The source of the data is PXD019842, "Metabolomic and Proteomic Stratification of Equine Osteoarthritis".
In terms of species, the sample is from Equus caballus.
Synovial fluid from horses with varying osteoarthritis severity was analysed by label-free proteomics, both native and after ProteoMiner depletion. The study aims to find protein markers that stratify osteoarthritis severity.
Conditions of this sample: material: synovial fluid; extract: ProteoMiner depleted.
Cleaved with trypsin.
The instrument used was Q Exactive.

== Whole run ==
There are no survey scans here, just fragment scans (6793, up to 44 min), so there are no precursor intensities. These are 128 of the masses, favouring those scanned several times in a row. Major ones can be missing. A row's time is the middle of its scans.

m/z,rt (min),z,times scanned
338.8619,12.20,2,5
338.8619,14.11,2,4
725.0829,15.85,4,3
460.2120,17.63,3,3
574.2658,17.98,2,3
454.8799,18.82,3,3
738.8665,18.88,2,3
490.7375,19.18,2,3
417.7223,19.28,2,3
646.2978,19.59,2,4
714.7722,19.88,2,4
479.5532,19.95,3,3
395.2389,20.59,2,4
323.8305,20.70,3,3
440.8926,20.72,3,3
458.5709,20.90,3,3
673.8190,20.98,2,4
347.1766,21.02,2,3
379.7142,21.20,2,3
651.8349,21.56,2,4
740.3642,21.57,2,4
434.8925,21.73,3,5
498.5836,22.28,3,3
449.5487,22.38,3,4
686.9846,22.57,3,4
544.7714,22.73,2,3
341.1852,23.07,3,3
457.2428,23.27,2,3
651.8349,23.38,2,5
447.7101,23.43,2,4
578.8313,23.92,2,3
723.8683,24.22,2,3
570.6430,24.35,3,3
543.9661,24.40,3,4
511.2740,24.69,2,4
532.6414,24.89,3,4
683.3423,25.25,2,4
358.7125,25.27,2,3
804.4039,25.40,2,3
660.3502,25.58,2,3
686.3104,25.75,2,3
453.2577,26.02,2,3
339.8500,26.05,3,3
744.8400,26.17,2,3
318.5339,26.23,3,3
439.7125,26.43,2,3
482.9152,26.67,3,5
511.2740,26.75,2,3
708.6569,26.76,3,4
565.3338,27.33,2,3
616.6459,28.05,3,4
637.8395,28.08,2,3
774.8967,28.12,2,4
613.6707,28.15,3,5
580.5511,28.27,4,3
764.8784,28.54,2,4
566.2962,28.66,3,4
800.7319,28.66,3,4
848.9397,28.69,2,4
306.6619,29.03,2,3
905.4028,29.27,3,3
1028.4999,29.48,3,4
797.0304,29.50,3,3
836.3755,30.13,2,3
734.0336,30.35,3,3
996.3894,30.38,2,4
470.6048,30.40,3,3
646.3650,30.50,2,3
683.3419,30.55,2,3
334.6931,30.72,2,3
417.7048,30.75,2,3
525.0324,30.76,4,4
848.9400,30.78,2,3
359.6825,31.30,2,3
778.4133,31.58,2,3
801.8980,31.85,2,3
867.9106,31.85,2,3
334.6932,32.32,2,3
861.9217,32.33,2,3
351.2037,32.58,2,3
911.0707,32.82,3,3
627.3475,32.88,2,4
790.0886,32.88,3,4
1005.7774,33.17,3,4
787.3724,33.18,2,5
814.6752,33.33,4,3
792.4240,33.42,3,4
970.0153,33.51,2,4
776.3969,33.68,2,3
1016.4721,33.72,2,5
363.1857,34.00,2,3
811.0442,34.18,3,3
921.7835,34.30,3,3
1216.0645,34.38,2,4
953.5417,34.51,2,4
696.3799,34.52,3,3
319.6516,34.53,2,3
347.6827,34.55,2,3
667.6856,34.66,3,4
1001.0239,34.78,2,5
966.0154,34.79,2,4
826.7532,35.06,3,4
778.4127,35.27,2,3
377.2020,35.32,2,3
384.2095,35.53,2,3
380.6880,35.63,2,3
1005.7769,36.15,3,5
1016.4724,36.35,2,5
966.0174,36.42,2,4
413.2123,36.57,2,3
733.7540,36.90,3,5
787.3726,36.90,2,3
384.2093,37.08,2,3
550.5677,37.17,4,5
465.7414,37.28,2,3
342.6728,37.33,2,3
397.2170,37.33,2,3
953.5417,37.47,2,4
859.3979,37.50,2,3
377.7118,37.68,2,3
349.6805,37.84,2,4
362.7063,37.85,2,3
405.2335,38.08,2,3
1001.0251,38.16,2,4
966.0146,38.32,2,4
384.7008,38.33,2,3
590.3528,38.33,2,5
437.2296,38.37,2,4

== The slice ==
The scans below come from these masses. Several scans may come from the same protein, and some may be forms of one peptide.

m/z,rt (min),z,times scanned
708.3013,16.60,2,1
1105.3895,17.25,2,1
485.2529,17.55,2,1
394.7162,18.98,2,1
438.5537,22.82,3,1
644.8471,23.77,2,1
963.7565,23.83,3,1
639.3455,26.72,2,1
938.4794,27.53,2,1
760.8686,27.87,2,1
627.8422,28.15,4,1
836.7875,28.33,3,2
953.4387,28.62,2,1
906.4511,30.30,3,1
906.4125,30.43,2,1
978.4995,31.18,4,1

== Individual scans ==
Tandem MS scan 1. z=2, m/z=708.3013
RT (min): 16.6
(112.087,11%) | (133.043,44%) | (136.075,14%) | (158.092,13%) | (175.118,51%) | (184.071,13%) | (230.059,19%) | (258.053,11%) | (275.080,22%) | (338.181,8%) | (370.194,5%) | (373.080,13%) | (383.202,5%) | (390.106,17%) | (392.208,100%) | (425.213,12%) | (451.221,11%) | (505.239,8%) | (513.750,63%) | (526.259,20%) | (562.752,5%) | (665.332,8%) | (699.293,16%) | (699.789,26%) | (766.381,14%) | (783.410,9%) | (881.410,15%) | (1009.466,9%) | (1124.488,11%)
Ions assigned: {"y6^2": 392.21, "y8^2": 513.75, "y1": 175.12, "a1": 133.04, "prec-NH3^2": 699.79, "b2": 275.08, "y4": 526.26, "b3": 390.11, "prec-H2O^2": 699.29, "y7-NH3": 881.41, "Imm-Y": 136.08, "y6-NH3": 766.38, "b3-NH3": 373.08, "y1-NH3": 158.09, "y3": 425.21, "y9-NH3": 1124.49, "b2-NH3": 258.05, "Imm-R-NH3": 112.09, "y6": 783.41, "y8-NH3": 1009.47, "y5-NH3": 665.33, "y2": 338.18, "y8-NH3^2": 505.24, "y6-H2O^2": 383.20, "y9-NH3^2": 562.75}
Likeliest peptide: C(cam)NDQDTRTSYR
Conf.: secure
From: Fibronectin (FN1, Q28377)

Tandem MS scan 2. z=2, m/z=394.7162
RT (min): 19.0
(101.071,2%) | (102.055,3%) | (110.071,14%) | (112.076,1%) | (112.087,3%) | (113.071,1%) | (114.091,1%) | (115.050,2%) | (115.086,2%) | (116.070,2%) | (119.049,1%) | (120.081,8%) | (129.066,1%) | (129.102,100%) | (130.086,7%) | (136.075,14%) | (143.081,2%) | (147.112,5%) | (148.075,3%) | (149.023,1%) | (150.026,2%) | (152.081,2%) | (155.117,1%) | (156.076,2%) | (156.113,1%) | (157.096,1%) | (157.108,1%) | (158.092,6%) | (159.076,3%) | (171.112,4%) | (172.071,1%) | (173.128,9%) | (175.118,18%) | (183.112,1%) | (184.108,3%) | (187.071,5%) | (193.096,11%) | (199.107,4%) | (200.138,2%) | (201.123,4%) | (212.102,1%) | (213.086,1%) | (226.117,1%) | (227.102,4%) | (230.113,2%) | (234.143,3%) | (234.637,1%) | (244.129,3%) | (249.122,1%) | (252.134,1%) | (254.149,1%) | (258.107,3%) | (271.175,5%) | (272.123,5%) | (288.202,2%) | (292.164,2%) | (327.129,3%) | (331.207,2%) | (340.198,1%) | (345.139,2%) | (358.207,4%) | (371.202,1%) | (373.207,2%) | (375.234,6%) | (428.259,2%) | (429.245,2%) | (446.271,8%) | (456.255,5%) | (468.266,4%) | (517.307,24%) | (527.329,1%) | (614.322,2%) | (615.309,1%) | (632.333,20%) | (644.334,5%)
Ions assigned: {"a1": 129.10, "y5": 517.31, "y6": 632.33, "y1": 175.12, "SL-CO internal": 173.13, "y4": 446.27, "y1-NH3": 158.09, "y3": 375.23, "y2-NH3": 271.18, "b2": 272.12, "DA internal": 187.07, "SL internal": 201.12, "y3-NH3": 358.21, "a2": 244.13, "DAA internal": 258.11, "Imm-R-NH3": 112.09, "AS internal": 159.08, "DAAS internal": 345.14, "y4-H2O": 428.26, "AAS internal": 230.11, "AA-CO internal": 115.09, "AA internal": 143.08, "y4-NH3": 429.25, "y2": 288.20, "y1-H2O": 157.11, "SL-H2O internal": 183.11, "b1": 157.10, "y6-NH3": 615.31, "AAS-H2O internal": 212.10}
Likeliest peptide: (cam)-VDAASLR
Conf.: probable
From: Decorin (DCN, O46542)

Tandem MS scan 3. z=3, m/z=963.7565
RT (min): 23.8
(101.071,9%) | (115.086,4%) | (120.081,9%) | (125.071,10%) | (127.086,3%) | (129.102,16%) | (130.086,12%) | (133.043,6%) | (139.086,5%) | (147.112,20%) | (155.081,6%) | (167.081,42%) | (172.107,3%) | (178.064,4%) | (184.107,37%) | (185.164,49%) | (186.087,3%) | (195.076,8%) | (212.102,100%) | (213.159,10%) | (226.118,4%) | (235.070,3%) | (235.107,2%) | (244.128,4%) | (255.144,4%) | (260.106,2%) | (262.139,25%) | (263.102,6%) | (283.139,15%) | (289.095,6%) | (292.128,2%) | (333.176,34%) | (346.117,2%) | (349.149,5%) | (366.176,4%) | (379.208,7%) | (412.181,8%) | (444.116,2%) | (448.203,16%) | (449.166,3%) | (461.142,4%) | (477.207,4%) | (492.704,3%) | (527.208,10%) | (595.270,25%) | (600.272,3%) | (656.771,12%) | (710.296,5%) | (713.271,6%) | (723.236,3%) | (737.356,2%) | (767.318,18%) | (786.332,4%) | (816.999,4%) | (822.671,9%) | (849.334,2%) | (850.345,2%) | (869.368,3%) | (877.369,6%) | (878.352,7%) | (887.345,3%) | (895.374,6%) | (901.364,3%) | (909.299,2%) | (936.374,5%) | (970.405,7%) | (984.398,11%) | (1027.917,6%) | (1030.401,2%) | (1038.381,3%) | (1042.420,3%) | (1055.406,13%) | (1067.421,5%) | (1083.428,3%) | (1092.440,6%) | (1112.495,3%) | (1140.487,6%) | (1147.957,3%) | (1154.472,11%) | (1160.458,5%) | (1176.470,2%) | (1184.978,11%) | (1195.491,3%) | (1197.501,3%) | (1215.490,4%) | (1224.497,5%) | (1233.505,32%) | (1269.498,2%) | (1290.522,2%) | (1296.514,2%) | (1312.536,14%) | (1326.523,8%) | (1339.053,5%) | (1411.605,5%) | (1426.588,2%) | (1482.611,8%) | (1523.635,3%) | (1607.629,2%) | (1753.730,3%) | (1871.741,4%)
Ions assigned: {"PN internal": 212.10, "a2": 185.16, "PN-CO internal": 184.11, "y3": 333.18, "y23^2": 1233.51, "y2": 262.14, "y5": 595.27, "y1": 147.11, "y7": 767.32, "y4": 448.20, "y1-H2O": 129.10, "PGQ internal": 283.14, "y9": 1055.41, "y1-NH3": 130.09, "y22^2": 1184.98, "y10": 1154.47, "b2": 213.16, "PGQED internal": 527.21, "Imm-F": 120.08, "Imm-Q": 101.07, "y12": 1326.52, "PGQE internal": 412.18, "y14": 1482.61, "y18^2": 970.41, "y8-NH3": 878.35, "Imm-C(cam)": 133.04, "PG internal": 155.08, "DF internal": 263.10, "y20^2": 1092.44, "y8": 895.37, "y16^2": 877.37, "y19^2": 1027.92, "C(cam)Q internal": 289.10, "y6": 710.30, "y23-H2O^2": 1224.50, "y25^2": 1339.05, "PNPG internal": 366.18, "y2-H2O": 244.13, "C(cam)QGD internal": 461.14, "y9-NH3": 1038.38, "GQ internal": 186.09, "y21-NH3^2": 1147.96, "y20-H2O^2": 1083.43, "PG-CO internal": 127.09, "DFDA internal": 449.17, "y16": 1753.73, "y22-NH3^2": 1176.47, "y24^2": 1290.52, "VC(cam) internal": 260.11, "DF-CO internal": 235.11, "y11": 1269.50, "C(cam)QG internal": 346.12}
Likeliest peptide: LVPNPGQEDADRDGVGDVC(cam)QGDFDADK
Conf.: secure
From: Cartilage oligomeric matrix protein (COMP, F6U3D3)

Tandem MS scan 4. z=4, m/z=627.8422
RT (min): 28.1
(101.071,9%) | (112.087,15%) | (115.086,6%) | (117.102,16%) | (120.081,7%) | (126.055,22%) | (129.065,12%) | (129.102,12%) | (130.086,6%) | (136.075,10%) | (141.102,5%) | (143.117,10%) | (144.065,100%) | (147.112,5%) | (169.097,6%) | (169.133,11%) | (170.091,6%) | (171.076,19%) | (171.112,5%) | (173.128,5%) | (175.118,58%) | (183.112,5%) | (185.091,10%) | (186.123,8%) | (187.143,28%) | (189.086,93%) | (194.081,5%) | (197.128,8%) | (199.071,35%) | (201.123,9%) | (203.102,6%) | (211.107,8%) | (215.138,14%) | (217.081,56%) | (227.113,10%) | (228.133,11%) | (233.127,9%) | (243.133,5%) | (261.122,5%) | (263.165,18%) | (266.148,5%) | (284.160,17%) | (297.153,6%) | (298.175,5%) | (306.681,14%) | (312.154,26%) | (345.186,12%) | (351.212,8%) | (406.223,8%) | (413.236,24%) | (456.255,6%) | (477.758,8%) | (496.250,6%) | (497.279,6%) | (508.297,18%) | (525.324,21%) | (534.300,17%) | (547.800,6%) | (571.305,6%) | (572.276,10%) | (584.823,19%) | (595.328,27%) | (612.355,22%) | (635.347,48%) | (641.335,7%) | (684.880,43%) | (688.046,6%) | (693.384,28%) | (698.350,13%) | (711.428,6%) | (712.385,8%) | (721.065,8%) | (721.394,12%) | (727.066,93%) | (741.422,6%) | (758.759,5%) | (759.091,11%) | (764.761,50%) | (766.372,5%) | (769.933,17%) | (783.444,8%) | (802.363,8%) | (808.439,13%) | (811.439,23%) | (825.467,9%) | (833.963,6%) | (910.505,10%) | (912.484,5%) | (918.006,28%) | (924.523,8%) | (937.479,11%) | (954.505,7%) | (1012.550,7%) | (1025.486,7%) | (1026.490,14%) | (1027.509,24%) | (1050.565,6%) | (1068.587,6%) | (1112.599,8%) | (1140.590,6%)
Ions assigned: {"a2": 189.09, "y20^3": 727.07, "y1": 175.12, "b2": 217.08, "y21^3": 764.76, "y11^2": 635.35, "y12^2": 684.88, "b2-H2O": 199.07, "y17^2": 918.01, "y19^3": 693.38, "TL-CO internal": 187.14, "y5-NH3": 595.33, "b3-H2O": 312.15, "y7^2": 413.24, "b10": 1027.51, "y5": 612.36, "y4": 525.32, "y10^2": 584.82, "y4^2": 263.17, "y4-NH3": 508.30, "VSP internal": 284.16, "y14^2": 769.93, "y9^2": 534.30, "Imm-R-NH3": 112.09, "TL internal": 215.14, "y5^2": 306.68, "y7-NH3": 808.44, "TSR internal": 345.19, "y8-NH3": 937.48, "GI-CO internal": 143.12, "SP internal": 185.09, "Imm-Q": 101.07, "y7": 825.47, "VT internal": 201.12, "TL-H2O internal": 197.13, "a11": 1112.60, "PPR internal": 351.21, "y8^2": 477.76, "y8": 954.51, "y6": 711.43, "b11": 1140.59, "y13^2": 741.42, "TT internal": 203.10, "PA internal": 169.10, "y9-NH3": 1050.57, "PAQ internal": 297.15, "y15^2": 833.96, "VT-H2O internal": 183.11, "GI internal": 171.11, "VT-CO internal": 173.13, "PA-CO internal": 141.10, "LE internal": 243.13, "VSP-H2O internal": 266.15}
Likeliest peptide: DTLTSRPAQGIVTTLENVSPPRR
Conf.: secure
From: Fibronectin (FN1, Q28377)

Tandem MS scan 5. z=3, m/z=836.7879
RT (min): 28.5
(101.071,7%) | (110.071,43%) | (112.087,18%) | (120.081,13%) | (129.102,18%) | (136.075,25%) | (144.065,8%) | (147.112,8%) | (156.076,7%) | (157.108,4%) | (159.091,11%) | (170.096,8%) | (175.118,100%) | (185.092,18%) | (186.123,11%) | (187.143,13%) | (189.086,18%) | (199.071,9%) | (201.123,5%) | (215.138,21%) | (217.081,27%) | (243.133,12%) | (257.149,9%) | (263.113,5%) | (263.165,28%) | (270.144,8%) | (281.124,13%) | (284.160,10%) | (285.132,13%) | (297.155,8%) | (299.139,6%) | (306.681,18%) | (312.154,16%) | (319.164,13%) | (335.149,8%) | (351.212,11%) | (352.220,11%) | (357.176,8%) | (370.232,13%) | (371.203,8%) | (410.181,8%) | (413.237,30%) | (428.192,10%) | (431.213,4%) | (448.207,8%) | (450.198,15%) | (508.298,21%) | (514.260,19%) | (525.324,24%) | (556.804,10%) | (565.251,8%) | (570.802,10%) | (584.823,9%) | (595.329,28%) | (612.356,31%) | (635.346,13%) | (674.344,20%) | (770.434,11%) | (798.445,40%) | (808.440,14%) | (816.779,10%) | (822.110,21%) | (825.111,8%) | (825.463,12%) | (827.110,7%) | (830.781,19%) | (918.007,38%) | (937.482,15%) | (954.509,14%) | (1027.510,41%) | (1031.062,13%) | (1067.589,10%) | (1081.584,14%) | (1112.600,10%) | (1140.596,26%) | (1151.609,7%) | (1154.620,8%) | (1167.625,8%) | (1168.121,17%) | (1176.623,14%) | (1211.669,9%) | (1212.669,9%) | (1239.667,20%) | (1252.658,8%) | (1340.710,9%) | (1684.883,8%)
The same neutral mass as scan 4, at another charge and at about the same time. Recurring here: scan 4's y5, y5^2, y7, y7^2, y8, y10^2, y11^2 and y17^2.
Ions assigned: {"y1": 175.12, "b10": 1027.51, "y22^3": 798.45, "y17^2": 918.01, "y5": 612.36, "y7^2": 413.24, "y5-NH3": 595.33, "y4^2": 263.17, "b2": 217.08, "b11": 1140.60, "y4": 525.32, "y4-NH3": 508.30, "TL internal": 215.14, "b12": 1239.67, "b6": 674.34, "prec-H2O^3": 830.78, "b10^2": 514.26, "y5^2": 306.68, "SP internal": 185.09, "a2": 189.09, "Imm-R-NH3": 112.09, "b22^2 isotope": 1168.12, "b3-H2O": 312.15, "y8-NH3": 937.48, "y20-NH3^2": 1081.58, "y8": 954.51, "y7-NH3": 808.44, "y19-NH3^2": 1031.06, "y11^2": 635.35, "TL-CO internal": 187.14, "LE internal": 243.13, "y7": 825.46, "PPR internal": 351.21, "a11": 1112.60, "VSP internal": 284.16, "b11^2": 570.80, "y9": 1067.59, "b13": 1340.71, "b2-H2O": 199.07, "a12 isotope": 1212.67, "a12": 1211.67, "y10^2": 584.82, "PAQ internal": 297.16, "LEN internal": 357.18, "y11-NH3": 1252.66, "b22^2": 1167.63, "Imm-Q": 101.07, "y10-NH3": 1151.61, "VT internal": 201.12, "b4": 431.21, "y1-H2O": 157.11}
Likeliest peptide: DTLTSRPAQGIVTTLENVSPPRR
Conf.: secure
From: Fibronectin (FN1, Q28377)

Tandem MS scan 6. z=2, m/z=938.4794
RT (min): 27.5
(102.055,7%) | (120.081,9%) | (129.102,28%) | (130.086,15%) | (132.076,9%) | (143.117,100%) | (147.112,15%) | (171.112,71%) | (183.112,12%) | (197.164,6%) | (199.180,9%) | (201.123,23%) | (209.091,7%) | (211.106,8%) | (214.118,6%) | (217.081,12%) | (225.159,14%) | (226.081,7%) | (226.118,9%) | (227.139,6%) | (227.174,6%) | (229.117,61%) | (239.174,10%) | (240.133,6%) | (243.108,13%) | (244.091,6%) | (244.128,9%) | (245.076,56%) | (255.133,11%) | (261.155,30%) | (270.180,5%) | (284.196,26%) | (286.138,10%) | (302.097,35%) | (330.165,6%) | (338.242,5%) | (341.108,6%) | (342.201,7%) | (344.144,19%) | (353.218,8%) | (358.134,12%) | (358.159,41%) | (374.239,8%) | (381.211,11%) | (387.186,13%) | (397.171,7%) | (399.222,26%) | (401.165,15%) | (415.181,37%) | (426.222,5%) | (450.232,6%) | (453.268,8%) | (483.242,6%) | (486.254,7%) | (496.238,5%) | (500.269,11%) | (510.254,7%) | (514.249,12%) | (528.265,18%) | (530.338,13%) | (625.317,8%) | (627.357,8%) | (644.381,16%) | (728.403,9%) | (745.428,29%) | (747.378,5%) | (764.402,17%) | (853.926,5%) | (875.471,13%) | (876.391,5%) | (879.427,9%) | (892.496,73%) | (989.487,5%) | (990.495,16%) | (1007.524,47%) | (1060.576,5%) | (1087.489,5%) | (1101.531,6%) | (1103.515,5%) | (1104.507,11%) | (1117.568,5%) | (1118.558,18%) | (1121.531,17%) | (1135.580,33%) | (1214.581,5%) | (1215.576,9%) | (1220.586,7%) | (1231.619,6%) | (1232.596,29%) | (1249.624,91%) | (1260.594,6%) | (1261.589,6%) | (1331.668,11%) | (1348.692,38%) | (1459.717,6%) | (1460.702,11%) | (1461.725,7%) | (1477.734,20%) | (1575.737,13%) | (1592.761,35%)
Ions assigned: {"a2": 143.12, "y10": 1249.62, "y7": 892.50, "b2": 171.11, "ID internal": 229.12, "DE internal": 245.08, "y8": 1007.52, "IDE internal": 358.16, "y11": 1348.69, "y13": 1592.76, "y9": 1135.58, "y2": 261.16, "y6": 745.43, "y1-H2O": 129.10, "b4": 399.22, "b3": 284.20, "ID-CO internal": 201.12, "y12": 1477.73, "DEV internal": 344.14, "b5": 528.27, "y9-NH3": 1118.56, "y8-NH3": 990.50, "y5": 644.38, "y1": 147.11, "y1-NH3": 130.09, "NQ internal": 243.11, "y13-NH3": 1575.74, "y4": 530.34, "y7-NH3": 875.47, "DE-CO internal": 217.08, "NQD internal": 358.13, "b4-H2O": 381.21, "a5": 500.27, "y11-NH3": 1331.67, "y12-NH3": 1460.70, "Imm-F": 120.08, "y6-NH3": 728.40, "LI-CO internal": 199.18, "y2-NH3": 244.13, "y5-NH3": 627.36, "y3": 374.24, "y10^2": 625.32, "Imm-E": 102.06, "LID internal": 342.20, "b5-H2O": 510.25, "y10-H2O": 1231.62, "y12-H2O": 1459.72, "VN internal": 214.12, "QD internal": 244.09, "LI internal": 227.17, "y9-H2O": 1117.57}
Likeliest peptide: GLIDEVNQDFTNRINK
Conf.: secure
From: Fibrinogen alpha chain (FGA, A0A3Q2HTG2)

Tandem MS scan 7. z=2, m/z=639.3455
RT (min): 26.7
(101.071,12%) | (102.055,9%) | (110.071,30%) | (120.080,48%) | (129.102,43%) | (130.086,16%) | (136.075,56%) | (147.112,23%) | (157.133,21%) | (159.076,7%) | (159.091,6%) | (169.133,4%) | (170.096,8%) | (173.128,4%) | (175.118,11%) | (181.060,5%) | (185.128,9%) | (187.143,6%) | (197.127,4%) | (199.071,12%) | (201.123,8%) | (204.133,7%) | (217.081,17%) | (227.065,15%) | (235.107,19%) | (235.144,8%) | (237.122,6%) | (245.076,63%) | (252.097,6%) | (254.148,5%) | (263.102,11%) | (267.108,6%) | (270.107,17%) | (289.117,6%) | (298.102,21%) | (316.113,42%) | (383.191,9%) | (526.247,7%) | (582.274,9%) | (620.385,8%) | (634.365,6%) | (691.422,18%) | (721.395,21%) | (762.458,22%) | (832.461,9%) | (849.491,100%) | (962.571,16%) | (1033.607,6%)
Ions assigned: {"y8": 849.49, "b2": 245.08, "Imm-F": 120.08, "y1-H2O": 129.10, "b3": 316.11, "y1": 147.11, "y7": 762.46, "b3-H2O": 298.10, "AI-CO internal": 157.13, "y6": 691.42, "a2": 217.08, "y1-NH3": 130.09, "y9": 962.57, "b2-H2O": 227.07, "y8-NH3": 832.46, "a1": 102.06, "AI internal": 185.13, "IS internal": 201.12, "y5": 620.39, "SA internal": 159.08, "y10": 1033.61, "IS-CO internal": 173.13}
Likeliest peptide: EDAISAAFRGLK
Conf.: secure
From: Lumican (LUM, A0A9L0T021)

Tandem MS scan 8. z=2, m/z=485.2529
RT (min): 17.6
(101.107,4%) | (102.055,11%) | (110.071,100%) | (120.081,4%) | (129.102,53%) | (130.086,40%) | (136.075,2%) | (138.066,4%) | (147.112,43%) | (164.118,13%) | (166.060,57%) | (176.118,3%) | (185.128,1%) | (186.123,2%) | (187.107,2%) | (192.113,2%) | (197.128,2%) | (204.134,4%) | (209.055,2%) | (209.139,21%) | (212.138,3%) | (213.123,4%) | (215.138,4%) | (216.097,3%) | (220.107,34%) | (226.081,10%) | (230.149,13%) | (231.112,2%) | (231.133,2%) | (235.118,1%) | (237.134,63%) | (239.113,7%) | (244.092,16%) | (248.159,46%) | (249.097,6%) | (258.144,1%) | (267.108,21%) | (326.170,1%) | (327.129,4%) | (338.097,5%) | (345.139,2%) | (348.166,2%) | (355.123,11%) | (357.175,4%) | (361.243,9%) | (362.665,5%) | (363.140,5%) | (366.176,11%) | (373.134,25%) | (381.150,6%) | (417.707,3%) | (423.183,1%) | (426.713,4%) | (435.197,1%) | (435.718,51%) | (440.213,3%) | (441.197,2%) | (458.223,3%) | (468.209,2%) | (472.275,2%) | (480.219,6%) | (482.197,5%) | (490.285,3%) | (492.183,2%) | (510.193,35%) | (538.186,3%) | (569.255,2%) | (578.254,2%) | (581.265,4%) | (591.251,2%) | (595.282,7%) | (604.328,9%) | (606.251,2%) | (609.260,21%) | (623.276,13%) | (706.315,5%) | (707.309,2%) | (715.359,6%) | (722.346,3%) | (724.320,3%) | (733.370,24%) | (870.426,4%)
Ions assigned: {"Imm-H": 110.07, "b2": 237.13, "y1-H2O": 129.10, "y7^2": 435.72, "y2": 248.16, "y1": 147.11, "y1-NH3": 130.09, "HENE internal": 510.19, "ENE internal": 373.13, "y6": 733.37, "a2": 209.14, "b5": 609.26, "HE internal": 267.11, "EN internal": 244.09, "y2-H2O": 230.15, "ENE-H2O internal": 355.12, "b3": 366.18, "Imm-E": 102.06, "EN-H2O internal": 226.08, "y5": 604.33, "y3": 361.24, "HE-CO internal": 239.11, "y6-H2O": 715.36, "HEN internal": 381.15, "b4": 480.22, "HE-H2O internal": 249.10, "HEN-H2O internal": 363.14, "IT internal": 215.14, "y7": 870.43, "Imm-K": 101.11, "a5": 581.27, "NEI internal": 357.18, "y7-H2O^2": 426.71, "EN-CO internal": 216.10, "NEIT internal": 458.22, "y4": 490.29, "b6": 722.35, "b3-H2O": 348.17, "y2-NH3": 231.13, "b5-H2O": 591.25, "IT-H2O internal": 197.13, "y4-H2O": 472.28}
Likeliest peptide: VHENEITK
Conf.: secure
From: Decorin (DCN, O46542)

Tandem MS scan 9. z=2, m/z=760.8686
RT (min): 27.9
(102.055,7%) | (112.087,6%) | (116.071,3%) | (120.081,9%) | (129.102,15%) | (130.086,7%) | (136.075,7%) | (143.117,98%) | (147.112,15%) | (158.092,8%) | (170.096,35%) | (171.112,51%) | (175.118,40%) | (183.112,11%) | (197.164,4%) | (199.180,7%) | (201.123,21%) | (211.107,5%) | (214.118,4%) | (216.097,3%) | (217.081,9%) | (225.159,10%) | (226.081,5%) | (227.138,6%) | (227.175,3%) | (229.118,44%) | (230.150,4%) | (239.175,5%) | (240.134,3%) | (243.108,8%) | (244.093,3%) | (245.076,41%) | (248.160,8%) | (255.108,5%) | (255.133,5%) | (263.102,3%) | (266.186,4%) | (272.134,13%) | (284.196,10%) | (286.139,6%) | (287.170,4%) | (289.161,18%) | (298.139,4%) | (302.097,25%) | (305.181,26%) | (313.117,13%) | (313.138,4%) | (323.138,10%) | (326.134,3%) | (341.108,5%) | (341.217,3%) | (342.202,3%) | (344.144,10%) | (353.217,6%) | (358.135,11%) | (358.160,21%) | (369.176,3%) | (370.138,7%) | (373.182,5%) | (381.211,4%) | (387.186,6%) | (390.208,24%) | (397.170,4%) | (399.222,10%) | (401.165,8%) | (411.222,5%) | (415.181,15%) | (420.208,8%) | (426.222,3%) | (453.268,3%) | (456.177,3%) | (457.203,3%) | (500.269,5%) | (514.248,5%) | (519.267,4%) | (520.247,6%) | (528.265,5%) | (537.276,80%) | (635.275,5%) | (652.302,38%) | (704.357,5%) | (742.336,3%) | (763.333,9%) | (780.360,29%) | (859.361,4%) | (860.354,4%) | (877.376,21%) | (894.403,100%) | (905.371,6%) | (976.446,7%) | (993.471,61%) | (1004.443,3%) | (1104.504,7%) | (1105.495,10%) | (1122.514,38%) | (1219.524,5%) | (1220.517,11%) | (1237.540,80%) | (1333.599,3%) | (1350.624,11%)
Relative to scan 6, the neutral mass is about 355.22 Da lighter. Shared peaks include that scan's b2, b3, b4 and b5. Shifted by that mass: that scan's y4 to 175.12 (y1 here), y5 to 289.16 (y2 here), y6 to 390.21 (y3 here), y7 to 537.28 (y4 here), y8 to 652.30 (y5 here).
Ions assigned: {"y7": 894.40, "a2": 143.12, "y10": 1237.54, "y4": 537.28, "y8": 993.47, "b2": 171.11, "ID internal": 229.12, "DE internal": 245.08, "y1": 175.12, "y5": 652.30, "y9": 1122.51, "y6": 780.36, "y3": 390.21, "y7-NH3": 877.38, "IDE internal": 358.16, "ID-CO internal": 201.12, "y2": 289.16, "y2-NH3": 272.13, "y11": 1350.62, "NQD internal": 358.14, "y10-NH3": 1220.52, "b3": 284.20, "b4": 399.22, "DEV internal": 344.14, "y9-NH3": 1105.50, "y6-NH3": 763.33, "Imm-F": 120.08, "DE-CO internal": 217.08, "NQ internal": 243.11, "y1-NH3": 158.09, "LI-CO internal": 199.18, "y9-H2O": 1104.50, "y8-NH3": 976.45, "Imm-E": 102.06, "y4-NH3": 520.25, "Imm-R-NH3": 112.09, "y5-NH3": 635.28, "y10-H2O": 1219.52, "y3-NH3": 373.18, "a5": 500.27, "b5": 528.27, "b4-H2O": 381.21, "b3-H2O": 266.19, "y4-H2O": 519.27, "VN internal": 214.12, "LID internal": 342.20, "VNQD internal": 457.20, "TN internal": 216.10, "QD internal": 244.09, "y11-NH3": 1333.60, "DEV-H2O internal": 326.13, "LI internal": 227.18, "DF internal": 263.10}
Likeliest peptide: GLIDEVNQDFTNR
Conf.: secure
From: Fibrinogen alpha chain (FGA, A0A3Q2HTG2)

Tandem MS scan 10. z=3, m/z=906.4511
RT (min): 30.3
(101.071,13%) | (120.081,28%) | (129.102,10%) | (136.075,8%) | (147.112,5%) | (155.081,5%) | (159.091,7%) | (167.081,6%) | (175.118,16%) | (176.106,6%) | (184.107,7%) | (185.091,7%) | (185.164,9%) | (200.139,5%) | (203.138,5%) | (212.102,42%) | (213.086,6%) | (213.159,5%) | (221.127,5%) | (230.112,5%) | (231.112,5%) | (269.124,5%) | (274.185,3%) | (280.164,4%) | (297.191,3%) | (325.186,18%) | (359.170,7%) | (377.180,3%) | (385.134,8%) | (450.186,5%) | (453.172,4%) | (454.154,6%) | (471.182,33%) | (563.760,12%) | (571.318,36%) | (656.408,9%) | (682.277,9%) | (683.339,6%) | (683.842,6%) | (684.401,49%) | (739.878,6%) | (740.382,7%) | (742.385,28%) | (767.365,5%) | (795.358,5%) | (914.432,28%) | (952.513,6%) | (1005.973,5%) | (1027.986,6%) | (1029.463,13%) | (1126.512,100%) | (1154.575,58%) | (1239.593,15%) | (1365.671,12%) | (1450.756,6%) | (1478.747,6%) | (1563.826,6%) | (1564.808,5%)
Ions assigned: {"y10": 1126.51, "b11": 1154.58, "b6": 684.40, "PN internal": 212.10, "b5": 571.32, "PGNSD internal": 471.18, "y6": 742.39, "y8": 914.43, "Imm-F": 120.08, "PNI internal": 325.19, "y1": 175.12, "y11": 1239.59, "y9": 1029.46, "b13": 1365.67, "y10^2": 563.76, "a6": 656.41, "PDGD internal": 385.13, "DP-CO internal": 185.09, "b14^2 isotope": 740.38, "PN-CO internal": 184.11, "b14^2": 739.88, "b9": 952.51, "DP internal": 213.09, "b13^2 isotope": 683.84, "a14": 1450.76, "b14": 1478.75, "b13^2": 683.34, "PGN internal": 269.12, "PG internal": 155.08, "y2": 274.19}
Likeliest peptide: ARTLEIPGNSDPNIIPDGDFSSFVR
Conf.: secure
From: C4a anaphylatoxin (LOC100059239, A0A9L0R7H5)

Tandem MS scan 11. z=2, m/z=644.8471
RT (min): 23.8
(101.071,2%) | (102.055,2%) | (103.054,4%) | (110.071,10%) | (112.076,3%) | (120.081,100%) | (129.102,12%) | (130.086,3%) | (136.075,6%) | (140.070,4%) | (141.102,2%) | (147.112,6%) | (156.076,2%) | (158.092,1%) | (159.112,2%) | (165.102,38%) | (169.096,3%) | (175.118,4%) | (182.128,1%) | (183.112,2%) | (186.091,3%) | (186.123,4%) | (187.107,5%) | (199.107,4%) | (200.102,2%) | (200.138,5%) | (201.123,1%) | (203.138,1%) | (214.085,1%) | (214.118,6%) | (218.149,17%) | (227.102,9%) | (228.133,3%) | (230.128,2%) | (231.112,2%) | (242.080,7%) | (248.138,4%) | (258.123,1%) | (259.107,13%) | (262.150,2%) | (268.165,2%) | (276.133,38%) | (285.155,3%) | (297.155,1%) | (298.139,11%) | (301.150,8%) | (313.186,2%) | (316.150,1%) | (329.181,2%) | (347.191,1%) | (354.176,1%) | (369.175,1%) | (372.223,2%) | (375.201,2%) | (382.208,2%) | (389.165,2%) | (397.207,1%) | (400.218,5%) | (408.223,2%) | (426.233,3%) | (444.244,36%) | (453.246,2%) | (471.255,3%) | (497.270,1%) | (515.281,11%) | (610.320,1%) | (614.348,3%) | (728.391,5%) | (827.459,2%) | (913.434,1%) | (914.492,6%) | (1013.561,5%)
Ions assigned: {"Imm-F": 120.08, "b2": 276.13, "y4": 444.24, "y2": 218.15, "b2-NH3": 259.11, "y1-H2O": 129.10, "y5": 515.28, "APE internal": 298.14, "PE internal": 227.10, "SVN internal": 301.15, "y1": 147.11, "VN internal": 214.12, "y9": 914.49, "y7": 728.39, "y2-H2O": 200.14, "y10": 1013.56, "VS internal": 187.11, "VSVN internal": 400.22, "VN-CO internal": 186.12, "a2": 248.14, "PE-CO internal": 199.11, "y4-H2O": 426.23, "y6": 614.35, "y1-NH3": 130.09, "NVA internal": 285.16, "QV internal": 228.13, "AP internal": 169.10, "Imm-Q": 101.07, "VAP internal": 268.17, "VS-CO internal": 159.11, "b3": 375.20, "AP-CO internal": 141.10, "VNV internal": 313.19, "y3-H2O": 329.18, "NVAP internal": 382.21, "y8": 827.46, "Imm-E": 102.06, "VAPE internal": 397.21, "y5-H2O": 497.27, "APEA internal": 369.18, "y3": 347.19, "y2-NH3": 201.12, "b2-H2O": 258.12}
Likeliest peptide: FQVSVNVAPEAK
Conf.: secure
From: Inter-alpha-trypsin inhibitor heavy chain 4 (ITIH4, A0A3Q2H3F6)

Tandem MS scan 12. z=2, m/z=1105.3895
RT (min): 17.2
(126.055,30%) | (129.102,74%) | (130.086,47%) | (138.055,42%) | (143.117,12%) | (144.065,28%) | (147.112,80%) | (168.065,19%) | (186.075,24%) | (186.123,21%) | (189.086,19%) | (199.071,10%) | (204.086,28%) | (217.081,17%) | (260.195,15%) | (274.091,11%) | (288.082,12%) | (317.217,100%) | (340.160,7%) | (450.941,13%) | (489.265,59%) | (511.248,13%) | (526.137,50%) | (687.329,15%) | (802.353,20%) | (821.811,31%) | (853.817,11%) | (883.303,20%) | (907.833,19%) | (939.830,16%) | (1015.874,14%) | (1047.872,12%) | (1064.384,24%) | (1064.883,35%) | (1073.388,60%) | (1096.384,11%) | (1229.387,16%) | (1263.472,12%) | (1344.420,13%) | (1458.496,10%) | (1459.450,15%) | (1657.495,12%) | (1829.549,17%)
Ions assigned: {"y3": 317.22, "y1": 147.11, "y1-H2O": 129.10, "prec-CH4SO^2": 1073.39, "y5": 489.27, "b5": 526.14, "y1-NH3": 130.09, "GK internal": 186.12, "b9": 883.30, "y8-CH4SO": 802.35, "a2": 189.09, "b2": 217.08, "b18-CH4SO": 1829.55, "b12": 1229.39, "y2": 260.20, "y7-CH4SO": 687.33, "b14": 1459.45, "y20-CH4SO^2": 1015.87, "b13": 1344.42, "DGD internal": 288.08, "y12-CH4SO": 1263.47, "y20^2": 1047.87, "prec-H2O^2": 1096.38, "b2-H2O": 199.07}
Likeliest peptide: DTDGDGKGDAC(cam)DDDM(ox)DGDGIK with a sodium ion in place of a proton (+21.982 Da) (unlocalised)
Conf.: probable
From: Thrombospondin-4 (THBS4, F7E0P3)

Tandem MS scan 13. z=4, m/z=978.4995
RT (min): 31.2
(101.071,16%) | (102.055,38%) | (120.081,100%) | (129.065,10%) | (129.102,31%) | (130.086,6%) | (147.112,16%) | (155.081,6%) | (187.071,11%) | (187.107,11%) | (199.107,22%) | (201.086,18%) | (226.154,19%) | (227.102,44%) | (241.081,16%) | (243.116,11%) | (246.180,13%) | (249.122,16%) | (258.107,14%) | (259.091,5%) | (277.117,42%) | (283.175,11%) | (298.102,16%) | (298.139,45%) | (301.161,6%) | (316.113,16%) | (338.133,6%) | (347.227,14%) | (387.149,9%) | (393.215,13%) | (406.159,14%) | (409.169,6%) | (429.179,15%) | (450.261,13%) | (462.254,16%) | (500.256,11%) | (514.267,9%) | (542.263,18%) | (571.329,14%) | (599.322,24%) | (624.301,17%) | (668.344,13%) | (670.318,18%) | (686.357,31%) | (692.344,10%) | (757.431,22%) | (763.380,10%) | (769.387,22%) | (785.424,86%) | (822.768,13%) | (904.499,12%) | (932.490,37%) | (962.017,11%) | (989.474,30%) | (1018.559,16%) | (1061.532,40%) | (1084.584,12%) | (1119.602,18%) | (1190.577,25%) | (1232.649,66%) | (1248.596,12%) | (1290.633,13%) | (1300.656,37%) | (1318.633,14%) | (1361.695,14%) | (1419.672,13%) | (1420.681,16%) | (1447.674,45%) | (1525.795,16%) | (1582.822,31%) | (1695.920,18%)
Ions assigned: {"Imm-F": 120.08, "b8": 785.42, "y23^2": 1232.65, "b14": 1447.67, "AEP internal": 298.14, "EP internal": 227.10, "FE internal": 277.12, "b10": 1061.53, "Imm-E": 102.06, "y12": 1300.66, "b9": 932.49, "b7": 686.36, "y15": 1582.82, "y1-H2O": 129.10, "y9": 989.47, "b11": 1190.58, "b6": 599.32, "a8": 757.43, "PT internal": 199.11, "PK internal": 226.15, "AE internal": 201.09, "y21^2": 1119.60, "PEAML internal": 542.26, "y16": 1695.92, "PEAMLQ internal": 670.32, "b12^2": 624.30, "EEG-H2O internal": 298.10, "y1": 147.11, "Imm-Q": 101.07, "y19^2": 1018.56, "y4": 462.25, "a14 isotope": 1420.68, "EE-H2O internal": 241.08, "FE-CO internal": 249.12, "y14": 1525.80, "EEG internal": 316.11, "PEAM internal": 429.18, "y3": 347.23, "b13": 1318.63, "a6": 571.33, "FEE internal": 406.16, "EGA internal": 258.11, "b8^2": 393.22, "b7-H2O": 668.34, "a14": 1419.67, "y2": 246.18, "a13": 1290.63, "a9": 904.50, "EG internal": 187.07, "b5": 500.26, "y18^2": 962.02, "VS internal": 187.11, "GPK internal": 283.18, "y7": 763.38, "GA internal": 129.07, "y6": 692.34, "EEGA internal": 387.15, "GP internal": 155.08, "y1-NH3": 130.09, "b3": 301.16, "EE internal": 259.09}
Likeliest peptide: SGRAQVSVFEEGAEPEAMLQVLGPKPTLPEATEDTVK
Conf.: secure
From: Gelsolin (GSN, Q28372)

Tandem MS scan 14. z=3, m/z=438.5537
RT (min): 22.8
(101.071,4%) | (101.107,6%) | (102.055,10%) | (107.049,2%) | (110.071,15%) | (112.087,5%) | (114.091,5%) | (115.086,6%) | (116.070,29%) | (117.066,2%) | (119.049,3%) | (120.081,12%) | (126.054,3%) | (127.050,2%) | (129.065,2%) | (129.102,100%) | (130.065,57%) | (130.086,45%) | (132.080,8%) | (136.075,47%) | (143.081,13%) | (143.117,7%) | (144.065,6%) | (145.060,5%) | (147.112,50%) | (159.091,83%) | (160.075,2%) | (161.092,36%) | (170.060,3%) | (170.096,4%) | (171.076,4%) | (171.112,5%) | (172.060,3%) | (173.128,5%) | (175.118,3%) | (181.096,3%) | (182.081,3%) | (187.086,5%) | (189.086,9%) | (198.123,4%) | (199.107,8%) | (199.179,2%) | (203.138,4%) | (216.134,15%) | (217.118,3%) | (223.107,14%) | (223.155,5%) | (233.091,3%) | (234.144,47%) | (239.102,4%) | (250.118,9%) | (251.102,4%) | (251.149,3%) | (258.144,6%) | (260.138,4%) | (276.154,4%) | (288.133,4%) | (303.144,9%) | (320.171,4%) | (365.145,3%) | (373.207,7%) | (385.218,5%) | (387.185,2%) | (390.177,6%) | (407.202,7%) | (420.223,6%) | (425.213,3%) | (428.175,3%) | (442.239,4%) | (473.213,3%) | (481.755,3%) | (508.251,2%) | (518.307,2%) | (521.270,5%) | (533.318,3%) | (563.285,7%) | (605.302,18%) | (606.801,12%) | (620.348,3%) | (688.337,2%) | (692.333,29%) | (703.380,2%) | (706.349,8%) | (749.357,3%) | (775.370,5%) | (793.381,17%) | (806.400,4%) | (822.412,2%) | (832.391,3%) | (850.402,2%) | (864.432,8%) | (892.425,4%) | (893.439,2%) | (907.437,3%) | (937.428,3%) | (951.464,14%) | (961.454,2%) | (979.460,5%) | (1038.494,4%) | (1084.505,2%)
Ions assigned: {"y1-H2O": 129.10, "Imm-W": 159.09, "y1": 147.11, "Imm-Y": 136.08, "y2": 234.14, "y1-NH3": 130.09, "a2": 161.09, "b7": 793.38, "y2-H2O": 216.13, "y10^2": 606.80, "b2": 189.09, "SYR internal": 407.20, "y9^2": 563.29, "Imm-K": 101.11, "y3": 420.22, "y4": 521.27, "Imm-R-NH3": 112.09, "b7-H2O": 775.37, "y7": 806.40, "RIGD internal": 442.24, "b2-H2O": 171.08, "y8^2": 481.76, "y2-NH3": 217.12, "b4": 508.25, "IGDT internal": 387.19}
Likeliest peptide: TSYRIGDTWSK
Conf.: secure
From: Fibronectin (FN1, Q28377)

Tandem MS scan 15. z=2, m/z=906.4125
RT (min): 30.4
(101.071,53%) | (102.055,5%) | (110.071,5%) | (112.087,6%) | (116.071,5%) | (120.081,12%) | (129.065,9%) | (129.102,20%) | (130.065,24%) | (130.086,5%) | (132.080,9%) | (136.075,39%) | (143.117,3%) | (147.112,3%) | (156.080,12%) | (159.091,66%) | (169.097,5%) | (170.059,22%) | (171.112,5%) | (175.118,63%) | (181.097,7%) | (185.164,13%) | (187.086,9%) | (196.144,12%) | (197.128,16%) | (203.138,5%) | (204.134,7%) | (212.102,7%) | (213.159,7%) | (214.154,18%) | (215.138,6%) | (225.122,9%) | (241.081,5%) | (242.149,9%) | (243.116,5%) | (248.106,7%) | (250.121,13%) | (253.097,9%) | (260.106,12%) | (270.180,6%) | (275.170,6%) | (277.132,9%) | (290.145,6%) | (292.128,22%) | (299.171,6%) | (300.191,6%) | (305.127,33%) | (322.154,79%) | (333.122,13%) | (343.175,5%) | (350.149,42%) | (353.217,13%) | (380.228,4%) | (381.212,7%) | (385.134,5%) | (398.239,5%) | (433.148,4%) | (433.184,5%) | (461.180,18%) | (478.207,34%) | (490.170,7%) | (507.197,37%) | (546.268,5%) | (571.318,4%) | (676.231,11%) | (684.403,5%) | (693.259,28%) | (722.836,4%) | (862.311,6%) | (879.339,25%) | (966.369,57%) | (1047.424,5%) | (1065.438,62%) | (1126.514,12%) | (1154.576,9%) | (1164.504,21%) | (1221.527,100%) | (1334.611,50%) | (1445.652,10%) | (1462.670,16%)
Ions assigned: {"y11": 1221.53, "a2": 322.15, "Imm-W": 159.09, "y1": 175.12, "y9": 1065.44, "y8": 966.37, "Imm-Q": 101.07, "y12": 1334.61, "b2": 350.15, "Imm-Y": 136.08, "y4": 507.20, "b3": 478.21, "y6": 693.26, "y7": 879.34, "YQ internal": 292.13, "y10": 1164.50, "QI-CO internal": 214.15, "b3-NH3": 461.18, "y13": 1462.67, "y6-NH3": 676.23, "y13-NH3": 1445.65, "QI internal": 242.15, "y4-NH3": 490.17, "y7-NH3": 862.31, "IGV internal": 270.18, "QIG internal": 299.17, "Imm-R-NH3": 112.09, "y2": 290.15, "y9-H2O": 1047.42, "QIGV internal": 398.24, "Imm-E": 102.06, "IG internal": 171.11, "y3-NH3": 433.15, "y13-H2O^2": 722.84, "IG-CO internal": 143.12}
Likeliest peptide: WYQIGVVSWGEGC(cam)DR
Conf.: secure
From: Prothrombin (F2, F7BFJ1)
Further peaks fit a co-eluting peptide: ARTLEIPGNSDPNIIPDGDFSSFVR (3+, m/z 906.45): b5 571.32, b6 684.40, y10 1126.51, b11 1154.58

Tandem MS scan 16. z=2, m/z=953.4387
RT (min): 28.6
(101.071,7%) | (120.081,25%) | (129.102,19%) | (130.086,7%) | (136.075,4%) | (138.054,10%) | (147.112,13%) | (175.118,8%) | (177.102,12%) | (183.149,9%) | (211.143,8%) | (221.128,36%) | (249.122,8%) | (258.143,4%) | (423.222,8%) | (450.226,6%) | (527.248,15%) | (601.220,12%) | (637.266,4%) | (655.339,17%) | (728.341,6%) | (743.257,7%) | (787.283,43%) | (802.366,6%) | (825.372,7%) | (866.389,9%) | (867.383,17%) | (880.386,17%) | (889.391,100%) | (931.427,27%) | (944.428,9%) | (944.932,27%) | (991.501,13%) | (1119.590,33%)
Ions assigned: {"b8": 787.28, "a2": 221.13, "y9": 1119.59, "prec-NH3^2": 944.93, "Imm-F": 120.08, "y1-H2O": 129.10, "b16^2": 880.39, "y1": 147.11, "b6": 601.22, "PL-CO internal": 183.15, "prec-H2O^2": 944.43, "b2": 249.12, "y3": 423.22, "PL internal": 211.14, "y1-NH3": 130.09, "y2-H2O": 258.14, "b12^2": 637.27}
Likeliest peptide: TFGSGEADC(cam)GLRPLFEK + a sodium ion in place of a proton (+21.982 Da) (site open)
Conf.: uncertain
From: Prothrombin (F2, F7BFJ1), if the peptide is right

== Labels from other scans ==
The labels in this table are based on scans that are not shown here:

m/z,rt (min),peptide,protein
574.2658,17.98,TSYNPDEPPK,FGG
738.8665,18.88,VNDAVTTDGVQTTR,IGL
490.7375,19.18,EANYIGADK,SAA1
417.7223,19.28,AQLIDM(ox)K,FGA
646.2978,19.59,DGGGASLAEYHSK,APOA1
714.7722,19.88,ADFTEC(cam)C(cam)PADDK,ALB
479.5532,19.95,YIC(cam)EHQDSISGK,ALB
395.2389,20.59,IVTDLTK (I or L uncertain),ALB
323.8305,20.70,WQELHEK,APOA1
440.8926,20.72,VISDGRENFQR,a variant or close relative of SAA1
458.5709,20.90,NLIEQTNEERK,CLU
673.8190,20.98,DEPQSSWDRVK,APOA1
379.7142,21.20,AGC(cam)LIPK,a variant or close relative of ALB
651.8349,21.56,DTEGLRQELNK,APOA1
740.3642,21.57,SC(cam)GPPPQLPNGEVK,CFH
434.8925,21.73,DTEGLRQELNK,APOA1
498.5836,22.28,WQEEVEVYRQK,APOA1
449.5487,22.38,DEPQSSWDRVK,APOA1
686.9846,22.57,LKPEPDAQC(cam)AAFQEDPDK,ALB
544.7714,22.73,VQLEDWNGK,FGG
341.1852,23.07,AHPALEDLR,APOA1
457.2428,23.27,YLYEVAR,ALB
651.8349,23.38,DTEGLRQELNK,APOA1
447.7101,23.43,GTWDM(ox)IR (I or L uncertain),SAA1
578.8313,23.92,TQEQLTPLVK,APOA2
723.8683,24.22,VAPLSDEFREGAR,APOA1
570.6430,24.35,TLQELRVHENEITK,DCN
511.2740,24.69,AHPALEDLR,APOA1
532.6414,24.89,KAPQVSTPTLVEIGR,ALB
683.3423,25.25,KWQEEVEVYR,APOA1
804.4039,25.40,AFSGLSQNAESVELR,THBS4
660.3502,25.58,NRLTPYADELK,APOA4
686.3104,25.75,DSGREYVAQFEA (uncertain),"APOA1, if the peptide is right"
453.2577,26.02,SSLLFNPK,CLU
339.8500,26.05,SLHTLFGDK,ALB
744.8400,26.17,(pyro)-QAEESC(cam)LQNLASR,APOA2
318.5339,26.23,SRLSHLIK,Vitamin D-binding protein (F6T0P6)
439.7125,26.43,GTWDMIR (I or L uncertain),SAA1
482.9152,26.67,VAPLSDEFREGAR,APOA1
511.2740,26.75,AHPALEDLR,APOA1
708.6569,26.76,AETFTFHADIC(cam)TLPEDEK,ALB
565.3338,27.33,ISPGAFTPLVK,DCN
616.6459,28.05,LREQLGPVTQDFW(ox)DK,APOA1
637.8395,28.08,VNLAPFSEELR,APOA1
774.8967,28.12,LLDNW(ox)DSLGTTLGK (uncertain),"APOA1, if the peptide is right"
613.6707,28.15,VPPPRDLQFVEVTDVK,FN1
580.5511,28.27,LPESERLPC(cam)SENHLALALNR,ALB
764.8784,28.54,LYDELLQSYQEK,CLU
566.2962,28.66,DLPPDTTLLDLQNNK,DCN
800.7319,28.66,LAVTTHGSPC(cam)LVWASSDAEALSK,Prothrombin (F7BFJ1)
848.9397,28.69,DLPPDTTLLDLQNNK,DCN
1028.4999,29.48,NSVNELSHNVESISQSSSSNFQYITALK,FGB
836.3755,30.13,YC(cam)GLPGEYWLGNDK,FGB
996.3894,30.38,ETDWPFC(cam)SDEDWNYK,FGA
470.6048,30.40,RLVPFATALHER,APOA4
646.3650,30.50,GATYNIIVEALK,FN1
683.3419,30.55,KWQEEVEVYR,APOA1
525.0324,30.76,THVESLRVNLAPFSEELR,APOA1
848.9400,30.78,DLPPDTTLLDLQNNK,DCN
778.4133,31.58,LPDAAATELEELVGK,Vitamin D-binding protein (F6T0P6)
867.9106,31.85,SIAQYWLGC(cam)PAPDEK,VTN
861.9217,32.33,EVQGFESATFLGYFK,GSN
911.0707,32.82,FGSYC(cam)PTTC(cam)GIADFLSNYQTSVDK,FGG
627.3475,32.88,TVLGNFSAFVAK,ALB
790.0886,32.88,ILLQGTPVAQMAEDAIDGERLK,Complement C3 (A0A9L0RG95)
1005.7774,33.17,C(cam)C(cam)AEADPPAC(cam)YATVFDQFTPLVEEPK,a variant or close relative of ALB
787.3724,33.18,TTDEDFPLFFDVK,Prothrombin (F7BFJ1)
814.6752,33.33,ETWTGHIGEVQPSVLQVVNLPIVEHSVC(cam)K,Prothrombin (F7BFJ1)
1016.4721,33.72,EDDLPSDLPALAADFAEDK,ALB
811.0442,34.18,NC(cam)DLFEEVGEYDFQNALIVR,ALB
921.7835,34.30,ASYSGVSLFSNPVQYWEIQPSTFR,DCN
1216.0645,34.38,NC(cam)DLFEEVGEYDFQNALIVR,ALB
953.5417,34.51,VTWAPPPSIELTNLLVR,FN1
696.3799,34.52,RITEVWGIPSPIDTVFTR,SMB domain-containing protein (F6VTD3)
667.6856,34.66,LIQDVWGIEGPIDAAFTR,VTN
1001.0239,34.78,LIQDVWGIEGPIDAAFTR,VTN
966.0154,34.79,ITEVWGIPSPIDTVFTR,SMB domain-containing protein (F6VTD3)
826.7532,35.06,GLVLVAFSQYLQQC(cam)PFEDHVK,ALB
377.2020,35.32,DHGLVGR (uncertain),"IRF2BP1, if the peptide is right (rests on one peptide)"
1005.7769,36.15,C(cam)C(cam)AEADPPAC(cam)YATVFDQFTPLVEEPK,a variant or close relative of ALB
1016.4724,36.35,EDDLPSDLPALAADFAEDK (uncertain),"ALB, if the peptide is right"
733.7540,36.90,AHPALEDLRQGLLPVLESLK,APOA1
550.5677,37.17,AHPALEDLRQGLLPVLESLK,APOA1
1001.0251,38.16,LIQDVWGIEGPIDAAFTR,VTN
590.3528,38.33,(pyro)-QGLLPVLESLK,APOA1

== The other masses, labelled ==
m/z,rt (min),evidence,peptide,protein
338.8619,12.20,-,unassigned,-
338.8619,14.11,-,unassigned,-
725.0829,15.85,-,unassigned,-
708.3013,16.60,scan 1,C(cam)NDQDTRTSYR,FN1
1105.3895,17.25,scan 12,"DTDGDGKGDAC(cam)DDDM(ox)DGDGIK, carrying a sodium ion in place of a proton (+21.982 Da) at an undetermined site",THBS4
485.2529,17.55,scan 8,VHENEITK,DCN
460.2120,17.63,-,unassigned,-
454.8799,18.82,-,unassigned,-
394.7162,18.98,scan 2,(cam)-VDAASLR,DCN
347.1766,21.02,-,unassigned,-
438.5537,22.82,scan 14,TSYRIGDTWSK,FN1
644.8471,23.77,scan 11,FQVSVNVAPEAK,ITIH4
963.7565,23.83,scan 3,LVPNPGQEDADRDGVGDVC(cam)QGDFDADK,COMP
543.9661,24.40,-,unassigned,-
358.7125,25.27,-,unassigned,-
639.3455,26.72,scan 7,EDAISAAFRGLK,LUM
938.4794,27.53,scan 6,GLIDEVNQDFTNRINK,FGA
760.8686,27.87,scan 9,GLIDEVNQDFTNR,FGA
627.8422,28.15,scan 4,DTLTSRPAQGIVTTLENVSPPRR,FN1
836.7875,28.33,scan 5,DTLTSRPAQGIVTTLENVSPPRR,FN1
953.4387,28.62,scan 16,TFGSGEADC(cam)GLRPLFEK with a sodium ion in place of a proton (+21.982 Da) (unlocalised) (only a guess),"Prothrombin (F7BFJ1), if the peptide is right"
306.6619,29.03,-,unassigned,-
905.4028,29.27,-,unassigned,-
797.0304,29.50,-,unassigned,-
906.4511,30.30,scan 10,ARTLEIPGNSDPNIIPDGDFSSFVR,C4a anaphylatoxin (A0A9L0R7H5)
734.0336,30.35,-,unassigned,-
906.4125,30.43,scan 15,WYQIGVVSWGEGC(cam)DR,Prothrombin (F7BFJ1)
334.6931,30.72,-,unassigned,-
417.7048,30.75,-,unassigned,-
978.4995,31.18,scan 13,SGRAQVSVFEEGAEPEAMLQVLGPKPTLPEATEDTVK,GSN
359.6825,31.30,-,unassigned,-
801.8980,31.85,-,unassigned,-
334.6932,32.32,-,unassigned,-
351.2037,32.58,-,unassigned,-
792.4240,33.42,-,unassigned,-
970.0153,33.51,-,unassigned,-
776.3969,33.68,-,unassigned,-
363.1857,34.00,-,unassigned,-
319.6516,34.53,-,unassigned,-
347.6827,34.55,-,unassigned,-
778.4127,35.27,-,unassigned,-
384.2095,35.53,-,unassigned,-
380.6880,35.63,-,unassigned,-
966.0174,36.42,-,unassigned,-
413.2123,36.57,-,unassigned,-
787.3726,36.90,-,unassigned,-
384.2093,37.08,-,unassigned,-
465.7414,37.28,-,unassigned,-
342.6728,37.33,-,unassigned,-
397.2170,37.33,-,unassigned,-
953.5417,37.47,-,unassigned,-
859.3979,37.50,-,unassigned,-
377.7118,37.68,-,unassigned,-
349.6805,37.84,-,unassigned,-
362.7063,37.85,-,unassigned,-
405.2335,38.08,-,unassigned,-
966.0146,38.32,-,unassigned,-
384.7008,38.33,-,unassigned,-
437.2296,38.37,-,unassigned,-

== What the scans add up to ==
- Scans 1, 4, 5 and 14: 3 peptides of Fibronectin (FN1, Q28377). These scans cover residues 231-248 and 1888-1910 of its 2477 residues.
- Scans 2 and 8: 2 peptides of Decorin (DCN, O46542). These scans cover residues 158-165 and 237-243 of its 360 residues.
- Scans 6 and 9: 2 peptides of Fibrinogen alpha chain (FGA, A0A3Q2HTG2). These scans cover residues 69-84 of its 733 residues.